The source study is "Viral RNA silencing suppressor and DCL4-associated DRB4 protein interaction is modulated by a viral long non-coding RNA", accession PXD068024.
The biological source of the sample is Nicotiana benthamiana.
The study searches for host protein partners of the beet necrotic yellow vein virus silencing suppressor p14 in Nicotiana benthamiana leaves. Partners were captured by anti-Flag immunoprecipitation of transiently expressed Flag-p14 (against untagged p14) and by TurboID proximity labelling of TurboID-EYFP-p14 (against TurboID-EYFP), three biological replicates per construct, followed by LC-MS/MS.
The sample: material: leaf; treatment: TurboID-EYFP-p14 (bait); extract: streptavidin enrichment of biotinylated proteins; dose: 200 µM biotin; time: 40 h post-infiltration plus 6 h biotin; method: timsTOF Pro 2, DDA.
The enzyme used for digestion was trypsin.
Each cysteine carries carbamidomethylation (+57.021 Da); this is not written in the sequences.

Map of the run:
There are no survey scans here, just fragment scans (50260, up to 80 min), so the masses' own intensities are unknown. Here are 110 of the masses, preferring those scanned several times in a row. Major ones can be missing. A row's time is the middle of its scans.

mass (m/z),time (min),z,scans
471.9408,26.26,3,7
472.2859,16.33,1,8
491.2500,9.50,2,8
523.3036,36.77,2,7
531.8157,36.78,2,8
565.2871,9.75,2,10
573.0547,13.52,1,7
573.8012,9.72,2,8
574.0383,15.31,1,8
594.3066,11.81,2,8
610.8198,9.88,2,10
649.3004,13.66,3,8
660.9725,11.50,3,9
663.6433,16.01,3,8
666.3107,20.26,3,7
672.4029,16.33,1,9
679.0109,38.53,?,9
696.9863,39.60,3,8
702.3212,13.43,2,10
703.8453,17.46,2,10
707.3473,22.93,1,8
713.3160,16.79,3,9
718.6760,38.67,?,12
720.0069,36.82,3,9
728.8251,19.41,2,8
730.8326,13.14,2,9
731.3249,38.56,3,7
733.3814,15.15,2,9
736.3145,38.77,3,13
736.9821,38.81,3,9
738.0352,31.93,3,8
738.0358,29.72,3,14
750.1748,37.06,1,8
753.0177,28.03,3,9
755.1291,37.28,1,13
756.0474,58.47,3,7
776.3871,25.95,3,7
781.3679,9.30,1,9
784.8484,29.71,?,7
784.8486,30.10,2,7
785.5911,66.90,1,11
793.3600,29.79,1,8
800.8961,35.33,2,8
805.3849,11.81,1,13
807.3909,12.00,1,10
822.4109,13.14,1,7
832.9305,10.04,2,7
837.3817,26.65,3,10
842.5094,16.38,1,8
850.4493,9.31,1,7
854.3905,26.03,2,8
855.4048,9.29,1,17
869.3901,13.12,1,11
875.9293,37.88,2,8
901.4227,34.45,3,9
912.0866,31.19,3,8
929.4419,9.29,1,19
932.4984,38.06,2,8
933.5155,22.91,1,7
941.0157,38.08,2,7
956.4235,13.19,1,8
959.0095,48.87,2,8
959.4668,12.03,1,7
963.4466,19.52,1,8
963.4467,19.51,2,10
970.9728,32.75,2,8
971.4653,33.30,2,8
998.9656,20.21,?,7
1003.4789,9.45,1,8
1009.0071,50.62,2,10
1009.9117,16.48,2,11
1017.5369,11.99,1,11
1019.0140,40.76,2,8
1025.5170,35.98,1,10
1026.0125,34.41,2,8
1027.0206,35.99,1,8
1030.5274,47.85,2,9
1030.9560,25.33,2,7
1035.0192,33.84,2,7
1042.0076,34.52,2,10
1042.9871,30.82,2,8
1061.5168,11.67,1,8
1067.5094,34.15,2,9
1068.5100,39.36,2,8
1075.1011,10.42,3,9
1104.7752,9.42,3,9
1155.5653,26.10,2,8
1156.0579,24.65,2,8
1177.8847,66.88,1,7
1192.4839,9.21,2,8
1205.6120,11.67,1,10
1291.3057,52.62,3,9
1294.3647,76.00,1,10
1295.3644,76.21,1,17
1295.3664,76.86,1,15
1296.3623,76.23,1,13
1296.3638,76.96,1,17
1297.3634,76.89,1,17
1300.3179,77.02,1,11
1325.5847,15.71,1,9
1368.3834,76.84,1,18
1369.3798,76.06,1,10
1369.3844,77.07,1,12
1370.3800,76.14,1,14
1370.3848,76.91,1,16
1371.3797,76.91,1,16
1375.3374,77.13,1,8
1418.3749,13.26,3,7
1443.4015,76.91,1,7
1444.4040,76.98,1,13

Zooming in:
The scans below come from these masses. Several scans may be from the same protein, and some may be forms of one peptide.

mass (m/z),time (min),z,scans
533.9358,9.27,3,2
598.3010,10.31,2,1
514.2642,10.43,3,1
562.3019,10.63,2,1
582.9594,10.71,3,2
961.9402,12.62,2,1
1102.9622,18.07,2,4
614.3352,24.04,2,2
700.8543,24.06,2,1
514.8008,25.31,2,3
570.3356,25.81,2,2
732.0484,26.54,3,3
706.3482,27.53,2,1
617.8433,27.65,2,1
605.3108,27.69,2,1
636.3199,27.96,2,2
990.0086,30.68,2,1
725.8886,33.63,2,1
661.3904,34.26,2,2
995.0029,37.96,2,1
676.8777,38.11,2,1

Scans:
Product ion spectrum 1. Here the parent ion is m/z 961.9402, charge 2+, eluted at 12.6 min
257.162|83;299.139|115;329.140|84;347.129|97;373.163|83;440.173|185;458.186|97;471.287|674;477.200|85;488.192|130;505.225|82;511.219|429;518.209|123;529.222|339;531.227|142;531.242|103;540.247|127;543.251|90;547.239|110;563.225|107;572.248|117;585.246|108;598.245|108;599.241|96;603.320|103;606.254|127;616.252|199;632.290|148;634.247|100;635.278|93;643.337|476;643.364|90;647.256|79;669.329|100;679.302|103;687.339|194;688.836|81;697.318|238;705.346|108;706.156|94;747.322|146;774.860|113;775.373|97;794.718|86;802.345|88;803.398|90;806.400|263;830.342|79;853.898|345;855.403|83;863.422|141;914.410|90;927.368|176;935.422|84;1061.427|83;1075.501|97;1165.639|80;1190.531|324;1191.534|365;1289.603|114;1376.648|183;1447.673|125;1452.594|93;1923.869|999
Assigned peaks: 471.287: y4+, 643.337: y6+ +GD, 806.400: y7+ +Y, 863.422: y8+ +G, 1075.501: y10+ +DP, 1190.531: y11+ +D, 1289.603: y12+ +V, 1376.648: y13+ +S, 1447.673: y14+ +A, 774.860: y15++ +T, 853.898: y17++ +TG, 547.239: b6+, 1452.594: b15+, 257.162: y2-H2O+, 458.186: b5-H2O+, 529.222: b6-H2O+, 616.252: b7-H2O+, 830.342: b9-H2O+, 1191.534: y11+ isotope
Best candidate: ESTGTASVDDPGYGDPVQK
Probability correct: 99%
Protein: Uncharacterized protein LOC104235558 (LOC104235558, A0A1U7X9W6, Nicotiana sylvestris)

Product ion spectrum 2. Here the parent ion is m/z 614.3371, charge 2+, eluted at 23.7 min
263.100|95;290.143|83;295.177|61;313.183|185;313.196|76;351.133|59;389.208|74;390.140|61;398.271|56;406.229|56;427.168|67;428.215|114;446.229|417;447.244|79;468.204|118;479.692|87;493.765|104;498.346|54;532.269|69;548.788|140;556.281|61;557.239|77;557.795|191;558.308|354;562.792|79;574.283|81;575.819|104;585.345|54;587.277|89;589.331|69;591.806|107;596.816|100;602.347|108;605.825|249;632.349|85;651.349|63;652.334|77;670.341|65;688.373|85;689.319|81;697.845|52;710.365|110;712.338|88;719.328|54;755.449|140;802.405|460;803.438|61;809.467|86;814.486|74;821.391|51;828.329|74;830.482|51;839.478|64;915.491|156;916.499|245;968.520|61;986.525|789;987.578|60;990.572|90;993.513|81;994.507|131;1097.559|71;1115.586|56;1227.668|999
Assigned peaks: 290.143: y2+ +DR, 389.208: y3+ +V, 446.229: y4+ +G, 802.405: y7+ +DQL, 915.491: y8+ +L, 986.525: y9+ +A, 493.765: y9++, 557.795: y10++ +Q, 313.183: b3+ +IQA, 839.478: b8+, 670.341: y6-NH3+, 968.520: y9-H2O+, 1097.559: y10-NH3+, 548.788: y10-H2O++, 295.177: b3-H2O+, 651.349: b6-H2O+, 652.334: b6-NH3+, 605.825: precursor-NH3++, 1227.668: precursor+, 428.215: QALD internal
Best candidate: IQALDQLGVDR
Probability correct: 99%
Protein: Uncharacterized aarF domain-containing protein kinase At1g79600, chloroplastic (LOC104220054, A0A1U7VS18, Nicotiana sylvestris)

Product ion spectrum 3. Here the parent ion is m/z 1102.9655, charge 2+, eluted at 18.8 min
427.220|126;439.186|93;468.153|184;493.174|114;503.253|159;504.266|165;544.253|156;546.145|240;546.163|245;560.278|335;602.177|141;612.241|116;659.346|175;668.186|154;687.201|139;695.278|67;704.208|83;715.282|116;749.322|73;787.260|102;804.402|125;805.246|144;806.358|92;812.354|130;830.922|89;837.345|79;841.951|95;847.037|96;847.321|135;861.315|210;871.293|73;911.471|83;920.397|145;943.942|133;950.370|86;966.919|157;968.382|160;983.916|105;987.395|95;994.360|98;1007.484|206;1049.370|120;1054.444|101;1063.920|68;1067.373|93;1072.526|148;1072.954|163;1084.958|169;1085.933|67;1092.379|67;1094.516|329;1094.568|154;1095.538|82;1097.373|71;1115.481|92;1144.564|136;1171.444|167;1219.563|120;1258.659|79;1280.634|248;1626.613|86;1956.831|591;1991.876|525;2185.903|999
Assigned peaks: -
Best candidate: unknown

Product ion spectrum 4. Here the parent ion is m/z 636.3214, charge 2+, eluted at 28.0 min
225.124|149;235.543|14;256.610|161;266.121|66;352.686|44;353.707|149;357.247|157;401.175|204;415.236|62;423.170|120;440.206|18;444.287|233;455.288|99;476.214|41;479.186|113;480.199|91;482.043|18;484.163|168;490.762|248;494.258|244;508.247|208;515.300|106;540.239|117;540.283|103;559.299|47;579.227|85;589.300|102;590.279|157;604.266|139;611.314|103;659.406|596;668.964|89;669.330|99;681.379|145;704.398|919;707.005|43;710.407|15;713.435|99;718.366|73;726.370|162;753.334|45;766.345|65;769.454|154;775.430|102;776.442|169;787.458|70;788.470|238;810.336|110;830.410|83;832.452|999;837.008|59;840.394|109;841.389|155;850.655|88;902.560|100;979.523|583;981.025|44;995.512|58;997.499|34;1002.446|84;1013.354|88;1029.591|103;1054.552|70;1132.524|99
Assigned peaks: 357.247: y3+ +LPK, 444.287: y4+ +S, 704.398: y6+ +PY, 775.430: y7+ +A, 832.452: y8+ +G, 979.523: y9+ +F, 479.186: b4-H2O+, 810.336: b7-H2O+
Best candidate: EYFGAPYSLPK
Probability correct: 99%
Protein: Aminopeptidase (LOC104247919, A0A1U7YUA0, Nicotiana sylvestris)

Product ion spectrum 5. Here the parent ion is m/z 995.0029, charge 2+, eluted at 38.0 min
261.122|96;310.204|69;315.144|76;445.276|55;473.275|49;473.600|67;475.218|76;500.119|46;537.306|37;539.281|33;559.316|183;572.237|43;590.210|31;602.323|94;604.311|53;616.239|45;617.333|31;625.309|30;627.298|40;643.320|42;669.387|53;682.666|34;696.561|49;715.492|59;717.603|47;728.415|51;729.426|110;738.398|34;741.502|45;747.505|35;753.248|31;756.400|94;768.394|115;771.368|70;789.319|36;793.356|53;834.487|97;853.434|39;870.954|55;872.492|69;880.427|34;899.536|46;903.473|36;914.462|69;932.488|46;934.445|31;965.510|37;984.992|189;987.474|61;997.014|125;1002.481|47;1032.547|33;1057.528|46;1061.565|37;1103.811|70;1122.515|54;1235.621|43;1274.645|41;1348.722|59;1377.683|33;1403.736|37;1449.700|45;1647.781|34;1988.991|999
Assigned peaks: 559.316: y5+, 729.426: y7+ +AV, 899.536: y9+ +GL, 261.122: b2+ +YP, 473.275: b4+ +VL, 602.323: b5+ +E, 1988.991: precursor+
Best candidate: YPVLEDSGNDGLAVVDGLR
Probability correct: 90%
Protein: Exportin-2 (LOC104232923, A0A1U7XDH6, Nicotiana sylvestris)

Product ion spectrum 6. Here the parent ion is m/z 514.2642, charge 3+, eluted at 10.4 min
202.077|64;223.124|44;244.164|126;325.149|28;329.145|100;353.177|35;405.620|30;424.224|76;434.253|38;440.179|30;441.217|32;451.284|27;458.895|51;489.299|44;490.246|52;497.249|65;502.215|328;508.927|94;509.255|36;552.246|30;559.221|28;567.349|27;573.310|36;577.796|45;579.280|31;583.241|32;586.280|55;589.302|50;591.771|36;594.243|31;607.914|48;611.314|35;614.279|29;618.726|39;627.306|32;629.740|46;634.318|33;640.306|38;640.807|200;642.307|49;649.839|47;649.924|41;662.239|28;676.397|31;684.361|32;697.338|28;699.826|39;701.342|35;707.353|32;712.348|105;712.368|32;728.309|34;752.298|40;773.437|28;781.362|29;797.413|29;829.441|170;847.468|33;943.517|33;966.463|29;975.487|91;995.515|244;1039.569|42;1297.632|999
Assigned peaks: 244.164: y2+ +PK, 701.342: y6+, 829.441: y7+ +K, 1039.569: y9+ +PL, 577.796: y10++ +D, 502.215: b4+, 712.348: b6+ +PL, 1297.632: b11+, 640.306: b11-H2O++, 640.807: b11-NH3++, 329.145: VND internal, 567.349: PLKEV internal
Best candidate: KEEDPLKEVNDPK
Probability correct: 90%
Protein: Exportin-2 (LOC104232923, A0A1U7XDH6, Nicotiana sylvestris)

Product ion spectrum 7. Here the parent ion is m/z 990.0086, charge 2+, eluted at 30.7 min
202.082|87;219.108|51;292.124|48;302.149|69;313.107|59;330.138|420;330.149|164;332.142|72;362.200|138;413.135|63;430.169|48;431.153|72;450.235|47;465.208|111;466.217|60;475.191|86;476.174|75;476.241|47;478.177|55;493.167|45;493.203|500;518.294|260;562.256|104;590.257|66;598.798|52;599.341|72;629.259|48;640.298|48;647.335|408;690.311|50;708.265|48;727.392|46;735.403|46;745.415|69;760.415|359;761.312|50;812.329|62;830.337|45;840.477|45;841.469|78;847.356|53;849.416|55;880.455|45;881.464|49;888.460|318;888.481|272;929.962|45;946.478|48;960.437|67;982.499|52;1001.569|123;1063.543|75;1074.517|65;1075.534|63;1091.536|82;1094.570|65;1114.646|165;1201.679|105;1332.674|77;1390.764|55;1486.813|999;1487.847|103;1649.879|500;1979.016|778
Assigned peaks: 362.200: y3+ +NTK, 518.294: y5+ +GV, 647.335: y6+ +E, 760.415: y7+ +I, 888.481: y8+ +Q, 1001.569: y9+ +I, 1114.646: y10+ +L, 1201.679: y11+ +S, 1486.813: y14+ +PST, 1649.879: y15+ +Y, 946.478: y17++ +NQ, 202.082: b2+ +SN, 330.138: b3+ +Q, 493.203: b4+ +Y, 590.257: b5+ +P, 1091.536: b10+, 1332.674: b12+ +QI, 735.403: y14-NH3++, 880.455: y16-H2O++, 475.191: b4-H2O+, 476.174: b4-NH3+, 761.312: b7-NH3+, 847.356: b8-H2O+, 960.437: b9-H2O+, 1074.517: b10-NH3+, 302.149: a3+, 465.208: a4+, 1063.543: a10+, 1979.016: precursor+, 599.341: PSTSLI internal
Best candidate: SNQYPSTSLIQIEGVNTK
Probability correct: 99%
Protein: 60S ribosomal protein L35a-3-like (LOC104217900, A0A1U7VEQ7, Nicotiana sylvestris)

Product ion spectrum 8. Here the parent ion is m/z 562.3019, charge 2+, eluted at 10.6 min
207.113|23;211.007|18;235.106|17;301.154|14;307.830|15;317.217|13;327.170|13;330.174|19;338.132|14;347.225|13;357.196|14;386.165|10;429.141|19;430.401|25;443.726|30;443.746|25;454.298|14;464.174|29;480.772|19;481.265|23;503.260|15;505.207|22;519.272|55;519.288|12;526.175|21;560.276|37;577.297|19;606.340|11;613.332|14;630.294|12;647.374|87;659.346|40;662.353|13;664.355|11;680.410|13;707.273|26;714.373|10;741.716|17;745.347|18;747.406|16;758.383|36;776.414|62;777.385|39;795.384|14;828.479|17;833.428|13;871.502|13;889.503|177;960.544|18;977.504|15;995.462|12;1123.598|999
Assigned peaks: 347.225: y3+ +LSK, 519.272: y5+ +GD, 647.374: y6+ +K, 776.414: y7+ +E, 889.503: y8+ +L, 960.544: y9+ +A, 480.772: y9++, 235.106: b2+ +YA, 662.353: b6+, 777.385: b7+ +D, 977.504: b9+ +LS, 871.502: y8-H2O+, 207.113: a2+, 1123.598: precursor+, 301.154: KGD internal
Best candidate: YALEKGDLSK
Probability correct: 99%
Protein: Oxysterol-binding protein-related protein 3A (LOC104231107, A0A1U7WQY6, Nicotiana sylvestris)

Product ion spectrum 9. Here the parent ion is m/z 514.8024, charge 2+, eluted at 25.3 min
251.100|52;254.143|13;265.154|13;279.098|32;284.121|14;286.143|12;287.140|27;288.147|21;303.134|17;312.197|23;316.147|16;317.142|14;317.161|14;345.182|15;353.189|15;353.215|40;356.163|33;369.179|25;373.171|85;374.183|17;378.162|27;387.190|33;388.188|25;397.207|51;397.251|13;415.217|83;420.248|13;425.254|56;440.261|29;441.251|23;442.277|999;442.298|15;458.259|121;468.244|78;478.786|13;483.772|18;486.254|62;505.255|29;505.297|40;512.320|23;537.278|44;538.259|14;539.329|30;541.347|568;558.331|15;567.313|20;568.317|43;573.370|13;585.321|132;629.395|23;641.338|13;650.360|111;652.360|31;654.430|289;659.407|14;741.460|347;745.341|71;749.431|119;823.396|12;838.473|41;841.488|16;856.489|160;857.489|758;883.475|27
Assigned peaks: -
Best candidate: not identified

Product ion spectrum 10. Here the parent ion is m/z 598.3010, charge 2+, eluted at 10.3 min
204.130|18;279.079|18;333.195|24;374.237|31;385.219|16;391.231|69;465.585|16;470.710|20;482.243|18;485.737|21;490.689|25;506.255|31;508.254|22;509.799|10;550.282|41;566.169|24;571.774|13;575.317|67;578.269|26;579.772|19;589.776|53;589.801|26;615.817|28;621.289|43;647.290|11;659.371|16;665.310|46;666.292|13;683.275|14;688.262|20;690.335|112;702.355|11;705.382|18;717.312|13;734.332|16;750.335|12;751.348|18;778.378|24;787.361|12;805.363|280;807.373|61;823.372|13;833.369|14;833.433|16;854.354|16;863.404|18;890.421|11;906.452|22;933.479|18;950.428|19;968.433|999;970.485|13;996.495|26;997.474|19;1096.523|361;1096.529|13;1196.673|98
Assigned peaks: 575.317: y5+, 690.335: y6+ +D, 805.363: y7+ +D, 968.433: y8+ +Y, 1096.529: y9+ +K, 391.231: b3+ +VKY, 506.255: b4+ +D, 621.289: b5+ +D, 750.335: b6+ +E, 863.404: b7+ +L, 950.428: b8+ +S, 787.361: y7-H2O+, 589.776: precursor-NH3++
Best candidate: VKYDDELSAR
Probability correct: 99%
Protein: Aminopeptidase (LOC104247919, A0A1U7YUA0, Nicotiana sylvestris)

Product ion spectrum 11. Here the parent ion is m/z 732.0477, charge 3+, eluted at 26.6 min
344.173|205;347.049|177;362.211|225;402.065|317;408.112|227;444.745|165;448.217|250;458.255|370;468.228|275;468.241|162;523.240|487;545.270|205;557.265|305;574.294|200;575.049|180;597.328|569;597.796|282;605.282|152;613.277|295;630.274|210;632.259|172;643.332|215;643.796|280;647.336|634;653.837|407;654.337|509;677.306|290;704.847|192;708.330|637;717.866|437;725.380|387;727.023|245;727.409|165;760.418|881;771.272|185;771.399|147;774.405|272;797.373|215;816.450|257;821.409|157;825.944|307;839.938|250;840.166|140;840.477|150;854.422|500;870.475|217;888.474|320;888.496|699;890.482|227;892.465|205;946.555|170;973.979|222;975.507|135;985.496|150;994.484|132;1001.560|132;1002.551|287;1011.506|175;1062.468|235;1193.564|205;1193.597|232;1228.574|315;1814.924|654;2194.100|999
Relative to scan 7, the neutral mass is about 215.12 Da heavier. Shared peaks include scan 7's y6+, y7+, y8+ and y9+. Moved by the same mass: that scan's b3+ to 545.270 (b5+ here), b4+ to 708.330 (b6+ here).
Assigned peaks: 647.336: y6+, 760.418: y7+ +I, 888.474: y8+ +Q, 444.745: y8++, 1001.560: y9+ +I, 545.270: b5+, 708.330: b6+ +Y, 1193.564: b11+, 653.837: b12++ +I, 717.866: b13++ +Q, 774.405: b14++ +I, 973.979: b18++, 870.475: y8-H2O+, 816.450: y15-H2O++, 1062.468: b10-H2O+, 1814.924: b17-H2O+, 654.337: b12++ isotope
Best candidate: SKSNQYPSTSLIQIEGVNTK
Probability correct: 90%
Protein: 60S ribosomal protein L35a-3-like (LOC104217900, A0A1U7VEQ7, Nicotiana sylvestris)

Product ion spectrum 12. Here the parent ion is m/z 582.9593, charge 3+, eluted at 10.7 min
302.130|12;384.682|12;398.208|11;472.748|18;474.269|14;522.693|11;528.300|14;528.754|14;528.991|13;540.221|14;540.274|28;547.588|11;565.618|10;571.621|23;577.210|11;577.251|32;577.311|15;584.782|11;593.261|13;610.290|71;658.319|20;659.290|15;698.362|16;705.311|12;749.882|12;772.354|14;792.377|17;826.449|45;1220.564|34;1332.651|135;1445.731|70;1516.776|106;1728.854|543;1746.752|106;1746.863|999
Assigned peaks: 474.269: y5+, 698.362: y7+ +HS, 826.449: y8+ +K, 528.754: y10++ +DD, 610.290: y11++ +Y, 1332.651: y12+ +L, 1445.731: y13+ +L, 1516.776: y14+ +A, 302.130: b3+ +ETA, 528.300: b5+ +LL, 658.319: y12-NH3++, 749.882: y14-H2O++, 584.782: b10-H2O++, 792.377: b15-NH3++, 1746.863: precursor+
Best candidate: ETALLYDDKHSAAANK
Probability correct: 99%
Protein: Aminopeptidase (LOC104247919, A0A1U7YUA0, Nicotiana sylvestris)

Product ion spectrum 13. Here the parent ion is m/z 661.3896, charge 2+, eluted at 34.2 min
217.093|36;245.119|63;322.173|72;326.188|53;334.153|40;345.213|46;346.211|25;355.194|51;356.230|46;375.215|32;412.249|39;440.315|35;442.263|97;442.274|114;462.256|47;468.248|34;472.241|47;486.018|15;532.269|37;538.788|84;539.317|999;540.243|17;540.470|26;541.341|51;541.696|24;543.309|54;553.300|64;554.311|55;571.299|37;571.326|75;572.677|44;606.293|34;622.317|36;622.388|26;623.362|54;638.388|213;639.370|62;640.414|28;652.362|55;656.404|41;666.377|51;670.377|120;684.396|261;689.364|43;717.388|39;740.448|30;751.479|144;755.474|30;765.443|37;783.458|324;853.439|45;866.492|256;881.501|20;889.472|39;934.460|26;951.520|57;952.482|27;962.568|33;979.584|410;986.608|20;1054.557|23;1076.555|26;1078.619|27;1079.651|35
Assigned peaks: 345.213: y3+ +PTK, 442.263: y4+ +P, 539.317: y5+ +P, 638.388: y6+ +V, 751.479: y7+ +L, 866.492: y8+ +D, 979.584: y9+ +L, 571.299: b6+, 684.396: b7+ +L, 783.458: b8+ +V, 962.568: y9-NH3+, 553.300: b6-H2O+, 666.377: b7-H2O+, 765.443: b8-H2O+, 543.309: a6+
Best candidate: SGVVLDLVPPPTK
Probability correct: 99%
Protein: Oxysterol-binding protein-related protein 3A (LOC104231107, A0A1U7WQY6, Nicotiana sylvestris)

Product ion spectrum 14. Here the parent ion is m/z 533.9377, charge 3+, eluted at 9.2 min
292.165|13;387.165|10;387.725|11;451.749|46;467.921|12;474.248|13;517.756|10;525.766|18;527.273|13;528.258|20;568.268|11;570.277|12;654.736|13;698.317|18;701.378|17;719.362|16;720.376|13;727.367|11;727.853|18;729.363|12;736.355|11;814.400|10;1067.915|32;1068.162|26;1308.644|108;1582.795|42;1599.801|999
Assigned peaks: 451.749: y8++, 1308.644: y11+ +YQD, 292.165: b2+ +YK, 698.317: b5+ +YQD, 528.258: precursor-NH3+++, 1599.801: precursor+
Best candidate: YKYQDEAQKAVEK
Probability correct: 60%
Alternative assignments: something else - 40%
Protein: Serine/arginine-rich splicing factor SC35-like (LOC104213589, A0A1U7V8W0, Nicotiana sylvestris), if the peptide is right

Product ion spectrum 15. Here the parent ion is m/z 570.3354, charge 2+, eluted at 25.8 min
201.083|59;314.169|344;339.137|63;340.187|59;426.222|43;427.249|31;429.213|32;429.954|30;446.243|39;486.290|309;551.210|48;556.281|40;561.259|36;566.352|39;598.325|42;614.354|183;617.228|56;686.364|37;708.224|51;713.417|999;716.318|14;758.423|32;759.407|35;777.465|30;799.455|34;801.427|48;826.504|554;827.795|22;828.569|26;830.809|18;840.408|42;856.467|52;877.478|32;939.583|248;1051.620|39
Assigned peaks: 713.417: y6+, 826.504: y7+ +L, 939.583: y8+ +I, 201.083: b2+ +EA, 314.169: b3+ +I, 427.249: b4+ +L
Best candidate: EAILSLHTKK
Probability correct: 30%
Alternative assignments: something else - 70%
Protein: Uncharacterized protein LOC104238708 (LOC104238708, A0A1U7XY57, Nicotiana sylvestris), if the peptide is right

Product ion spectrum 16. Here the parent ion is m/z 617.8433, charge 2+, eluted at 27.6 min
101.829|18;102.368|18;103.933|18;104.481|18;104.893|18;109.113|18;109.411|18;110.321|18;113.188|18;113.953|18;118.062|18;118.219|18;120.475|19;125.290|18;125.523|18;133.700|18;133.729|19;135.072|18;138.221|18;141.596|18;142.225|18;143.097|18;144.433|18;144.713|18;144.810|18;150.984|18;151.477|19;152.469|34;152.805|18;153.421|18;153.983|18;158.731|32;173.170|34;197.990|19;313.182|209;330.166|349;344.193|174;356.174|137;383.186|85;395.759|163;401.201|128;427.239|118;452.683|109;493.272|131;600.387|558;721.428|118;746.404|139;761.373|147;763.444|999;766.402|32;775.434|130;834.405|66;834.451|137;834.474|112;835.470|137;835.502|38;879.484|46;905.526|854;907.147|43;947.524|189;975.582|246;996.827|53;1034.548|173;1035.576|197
Assigned peaks: 600.387: y5+, 763.444: y6+ +Y, 834.474: y7+ +A, 905.526: y8+ +A, 1034.548: y9+ +E, 330.166: b3+ +SIE, 401.201: b4+ +A, 383.186: b4-H2O+
Best candidate: SIEAAYIQAIR
Probability correct: 98%
Protein: Phospholipase D (LOC104235902, A0A1U7X7G7, Nicotiana sylvestris)

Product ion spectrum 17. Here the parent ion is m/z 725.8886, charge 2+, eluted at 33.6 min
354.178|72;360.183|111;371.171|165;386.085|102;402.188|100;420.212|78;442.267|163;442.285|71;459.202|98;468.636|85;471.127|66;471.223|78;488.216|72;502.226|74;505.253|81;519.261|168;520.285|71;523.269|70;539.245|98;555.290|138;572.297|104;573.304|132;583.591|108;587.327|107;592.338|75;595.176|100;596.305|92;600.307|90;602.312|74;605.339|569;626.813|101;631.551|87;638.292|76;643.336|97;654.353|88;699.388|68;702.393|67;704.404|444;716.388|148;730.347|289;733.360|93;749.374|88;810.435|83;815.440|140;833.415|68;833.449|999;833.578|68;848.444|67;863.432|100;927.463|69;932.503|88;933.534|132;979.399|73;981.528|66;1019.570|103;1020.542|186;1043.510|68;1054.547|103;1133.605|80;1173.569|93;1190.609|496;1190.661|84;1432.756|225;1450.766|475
Assigned peaks: 442.285: y4+, 605.339: y5+ +Y, 704.404: y6+ +V, 833.449: y7+ +E, 932.503: y8+ +V, 1019.570: y9+ +S, 1133.605: y10+ +N, 1190.609: y11+ +G, 519.261: b5+, 815.440: y7-H2O+, 1173.569: y11-NH3+, 643.336: y12-H2O++, 502.226: b5-NH3+, 600.307: b6-H2O+, 730.347: b7-NH3+, 1450.766: precursor+
Best candidate: FLGNSVEVYPLGR
Probability correct: 99%
Protein: Oxysterol-binding protein-related protein 3A (LOC104231107, A0A1U7WQY6, Nicotiana sylvestris)

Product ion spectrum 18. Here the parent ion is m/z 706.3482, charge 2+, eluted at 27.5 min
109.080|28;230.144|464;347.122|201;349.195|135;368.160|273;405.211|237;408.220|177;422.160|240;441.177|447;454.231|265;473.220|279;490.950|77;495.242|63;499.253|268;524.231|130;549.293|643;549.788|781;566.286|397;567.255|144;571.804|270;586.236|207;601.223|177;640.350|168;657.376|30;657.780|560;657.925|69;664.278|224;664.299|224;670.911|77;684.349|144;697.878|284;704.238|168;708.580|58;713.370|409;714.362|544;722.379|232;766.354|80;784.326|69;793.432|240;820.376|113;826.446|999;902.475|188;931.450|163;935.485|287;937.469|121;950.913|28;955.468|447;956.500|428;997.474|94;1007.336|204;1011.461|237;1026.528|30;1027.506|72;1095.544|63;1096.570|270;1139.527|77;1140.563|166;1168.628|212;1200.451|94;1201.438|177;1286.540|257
Assigned peaks: 408.220: y3+ +NFK, 566.286: y5+ +AS, 713.370: y6+ +F, 826.446: y7+ +L, 1026.528: y9+ +AE, 1140.563: y10+ +N, 586.236: b6+, 405.211: y7-NH3++, 937.469: y8-H2O+, 368.160: b4-H2O+
Best candidate: EAANAELFASNFK
Probability correct: 99%
Protein: Uncharacterized aarF domain-containing protein kinase At1g79600, chloroplastic (LOC104220054, A0A1U7VS18, Nicotiana sylvestris)

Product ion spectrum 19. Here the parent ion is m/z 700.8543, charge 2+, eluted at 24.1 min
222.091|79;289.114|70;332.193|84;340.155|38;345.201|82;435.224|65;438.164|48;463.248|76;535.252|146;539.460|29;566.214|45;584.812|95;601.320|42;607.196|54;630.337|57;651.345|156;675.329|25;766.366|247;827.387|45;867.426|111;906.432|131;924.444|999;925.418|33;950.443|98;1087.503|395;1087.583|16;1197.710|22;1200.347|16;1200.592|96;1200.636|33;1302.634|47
Assigned peaks: 651.345: y5+, 766.366: y6+ +D, 867.426: y7+ +T, 924.444: y8+ +G, 1087.503: y9+ +Y, 1200.592: y10+ +L, 950.443: b9+, 906.432: y8-H2O+, 535.252: y9-H2O++, 435.224: TLYG internal
Best candidate: VTLYGTDAEIYR
Probability correct: 99%
Protein: Uncharacterized protein LOC104235558 (LOC104235558, A0A1U7X9W6, Nicotiana sylvestris)

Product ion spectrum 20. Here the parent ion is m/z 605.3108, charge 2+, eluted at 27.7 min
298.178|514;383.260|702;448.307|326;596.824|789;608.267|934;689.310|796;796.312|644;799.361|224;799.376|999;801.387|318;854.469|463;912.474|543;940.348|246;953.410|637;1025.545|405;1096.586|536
Assigned peaks: 799.376: y6+, 912.474: y7+ +L, 1025.545: y8+ +L, 298.178: b3+ +SPL
Best candidate: SPLLYNEAFR
Probability correct: 90%
Protein: shikimate dehydrogenase (NADP(+)) (LOC104212098, A0A1U7VCP5, Nicotiana sylvestris)

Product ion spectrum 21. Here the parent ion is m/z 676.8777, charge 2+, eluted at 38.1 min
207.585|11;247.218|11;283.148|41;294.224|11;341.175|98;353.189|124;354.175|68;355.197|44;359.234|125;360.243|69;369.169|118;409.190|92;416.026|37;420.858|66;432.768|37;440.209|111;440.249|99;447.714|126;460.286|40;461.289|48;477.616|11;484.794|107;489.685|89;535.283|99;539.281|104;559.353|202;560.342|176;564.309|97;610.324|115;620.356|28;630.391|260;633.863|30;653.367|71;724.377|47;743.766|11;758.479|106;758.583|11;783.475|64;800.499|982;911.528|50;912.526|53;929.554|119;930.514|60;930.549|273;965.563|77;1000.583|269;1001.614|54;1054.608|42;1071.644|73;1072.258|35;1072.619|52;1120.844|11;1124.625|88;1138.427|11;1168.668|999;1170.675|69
Assigned peaks: 359.234: y3+ +ALR, 460.286: y4+ +T, 559.353: y5+ +V, 630.391: y6+ +A, 800.499: y8+ +GL, 929.554: y9+ +E, 1000.583: y10+ +A, 1168.668: y12+ +PA, 620.356: y13++ +A, 353.189: b4+, 783.475: y8-NH3+, 911.528: y9-H2O+, 912.526: y9-NH3+, 1054.608: y11-NH3+, 539.281: PAAEGL internal
Best candidate: (+42.01)-AAPAAEGLAVTALR
Probability correct: 99%
Protein: Pyridoxal phosphate homeostasis protein (LOC104214505, A0A1U7VJH9, Nicotiana sylvestris)

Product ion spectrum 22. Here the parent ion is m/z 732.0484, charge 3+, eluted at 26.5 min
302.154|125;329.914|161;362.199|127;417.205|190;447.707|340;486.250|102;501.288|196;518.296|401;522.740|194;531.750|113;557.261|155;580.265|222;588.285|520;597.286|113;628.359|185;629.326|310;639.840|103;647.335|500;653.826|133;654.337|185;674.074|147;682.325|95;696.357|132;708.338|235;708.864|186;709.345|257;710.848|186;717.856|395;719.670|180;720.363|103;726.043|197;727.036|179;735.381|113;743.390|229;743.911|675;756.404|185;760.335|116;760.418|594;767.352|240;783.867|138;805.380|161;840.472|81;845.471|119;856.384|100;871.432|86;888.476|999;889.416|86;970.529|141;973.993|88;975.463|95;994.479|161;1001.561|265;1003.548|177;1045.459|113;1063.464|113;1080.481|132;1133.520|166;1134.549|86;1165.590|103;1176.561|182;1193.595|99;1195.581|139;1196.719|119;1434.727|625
Same precursor as scan 11 and at about the same time. The peaks in common include that scan's b6+, b12++, b13++, b18++, y6+, y7+, y8+ and y9+.
Assigned peaks: 362.199: y3+ +NTK, 518.296: y5+ +GV, 647.335: y6+ +E, 760.418: y7+ +I, 888.476: y8+ +Q, 1001.561: y9+ +I, 501.288: y9++, 743.911: y14++, 417.205: b4+, 708.338: b6+ +QY, 805.380: b7+ +P, 1080.481: b10+ +STS, 1193.595: b11+ +L, 597.286: b11++, 653.826: b12++ +I, 1434.727: b13+ +Q, 717.856: b13++, 973.993: b18++, 629.326: y6-H2O+, 743.390: y7-NH3+, 975.463: b9-H2O+, 1063.464: b10-NH3+, 531.750: b10-H2O++, 1176.561: b11-NH3+, 588.285: b11-H2O++, 708.864: b13-H2O++, 709.345: b13-NH3++, 1165.590: a11+, 726.043: precursor-H2O+++
Best candidate: SKSNQYPSTSLIQIEGVNTK
Probability correct: 99%
Protein: 60S ribosomal protein L35a-3-like (LOC104217900, A0A1U7VEQ7, Nicotiana sylvestris)

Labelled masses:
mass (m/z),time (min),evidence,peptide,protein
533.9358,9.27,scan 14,YKYQDEAQKAVEK (uncertain),"Serine/arginine-rich splicing factor SC35-like (A0A1U7V8W0), if the peptide is right"
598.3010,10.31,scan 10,VKYDDELSAR,Aminopeptidase (A0A1U7YUA0)
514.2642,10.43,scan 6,KEEDPLKEVNDPK,Exportin-2 (A0A1U7XDH6)
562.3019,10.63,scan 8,YALEKGDLSK,Oxysterol-binding protein-related protein 3A (A0A1U7WQY6)
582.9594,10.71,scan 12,ETALLYDDKHSAAANK,Aminopeptidase (A0A1U7YUA0)
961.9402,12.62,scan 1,ESTGTASVDDPGYGDPVQK,Uncharacterized protein LOC104235558 (A0A1U7X9W6)
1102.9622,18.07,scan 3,unknown,-
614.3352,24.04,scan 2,IQALDQLGVDR,"Uncharacterized aarF domain-containing protein kinase At1g79600, chloroplastic (A0A1U7VS18)"
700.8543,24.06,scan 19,VTLYGTDAEIYR,Uncharacterized protein LOC104235558 (A0A1U7X9W6)
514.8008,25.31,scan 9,unknown,-
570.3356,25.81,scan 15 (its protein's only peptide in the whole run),EAILSLHTKK (only a guess),"Uncharacterized protein LOC104238708 (A0A1U7XY57), if the peptide is right (rests on one peptide)"
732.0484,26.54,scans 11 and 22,SKSNQYPSTSLIQIEGVNTK,60S ribosomal protein L35a-3-like (A0A1U7VEQ7)
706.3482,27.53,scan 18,EAANAELFASNFK,"Uncharacterized aarF domain-containing protein kinase At1g79600, chloroplastic (A0A1U7VS18)"
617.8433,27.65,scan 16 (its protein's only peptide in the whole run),SIEAAYIQAIR,Phospholipase D (A0A1U7X7G7) (rests on one peptide)
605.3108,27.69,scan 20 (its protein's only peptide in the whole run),SPLLYNEAFR,shikimate dehydrogenase (NADP(+)) (A0A1U7VCP5) (rests on one peptide)
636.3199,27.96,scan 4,EYFGAPYSLPK,Aminopeptidase (A0A1U7YUA0)
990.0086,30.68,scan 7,SNQYPSTSLIQIEGVNTK,60S ribosomal protein L35a-3-like (A0A1U7VEQ7)
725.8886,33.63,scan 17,FLGNSVEVYPLGR,Oxysterol-binding protein-related protein 3A (A0A1U7WQY6)
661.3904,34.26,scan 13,SGVVLDLVPPPTK,Oxysterol-binding protein-related protein 3A (A0A1U7WQY6)
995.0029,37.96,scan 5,YPVLEDSGNDGLAVVDGLR,Exportin-2 (A0A1U7XDH6)
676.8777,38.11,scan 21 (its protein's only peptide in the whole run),(+42.01)-AAPAAEGLAVTALR,Pyridoxal phosphate homeostasis protein (A0A1U7VJH9) (rests on one peptide)

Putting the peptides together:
- Scans 1 and 19: 2 peptides of Uncharacterized protein LOC104235558 (LOC104235558, A0A1U7X9W6, Nicotiana sylvestris). These scans cover residues 132-162 of its 187 residues.
- Scans 2 and 18: 2 peptides of Uncharacterized aarF domain-containing protein kinase At1g79600, chloroplastic (LOC104220054, A0A1U7VS18, Nicotiana sylvestris). These scans cover residues 376-388 and 421-431 of its 762 residues.
- Scans 4, 10 and 12: 3 peptides of Aminopeptidase (LOC104247919, A0A1U7YUA0, Nicotiana sylvestris). These scans cover residues 252-262, 286-301 and 545-554 of its 876 residues.
- Scans 5 and 6: 2 peptides of Exportin-2 (LOC104232923, A0A1U7XDH6, Nicotiana sylvestris). These scans cover residues 265-283 and 917-929 of its 975 residues.
- Scans 7, 11 and 22: 2 peptides of 60S ribosomal protein L35a-3-like (LOC104217900, A0A1U7VEQ7, Nicotiana sylvestris). These scans cover residues 24-43 of its 112 residues.
- Scans 8, 13 and 17: 3 peptides of Oxysterol-binding protein-related protein 3A (LOC104231107, A0A1U7WQY6, Nicotiana sylvestris). These scans cover residues 202-214, 222-234 and 365-374 of its 463 residues.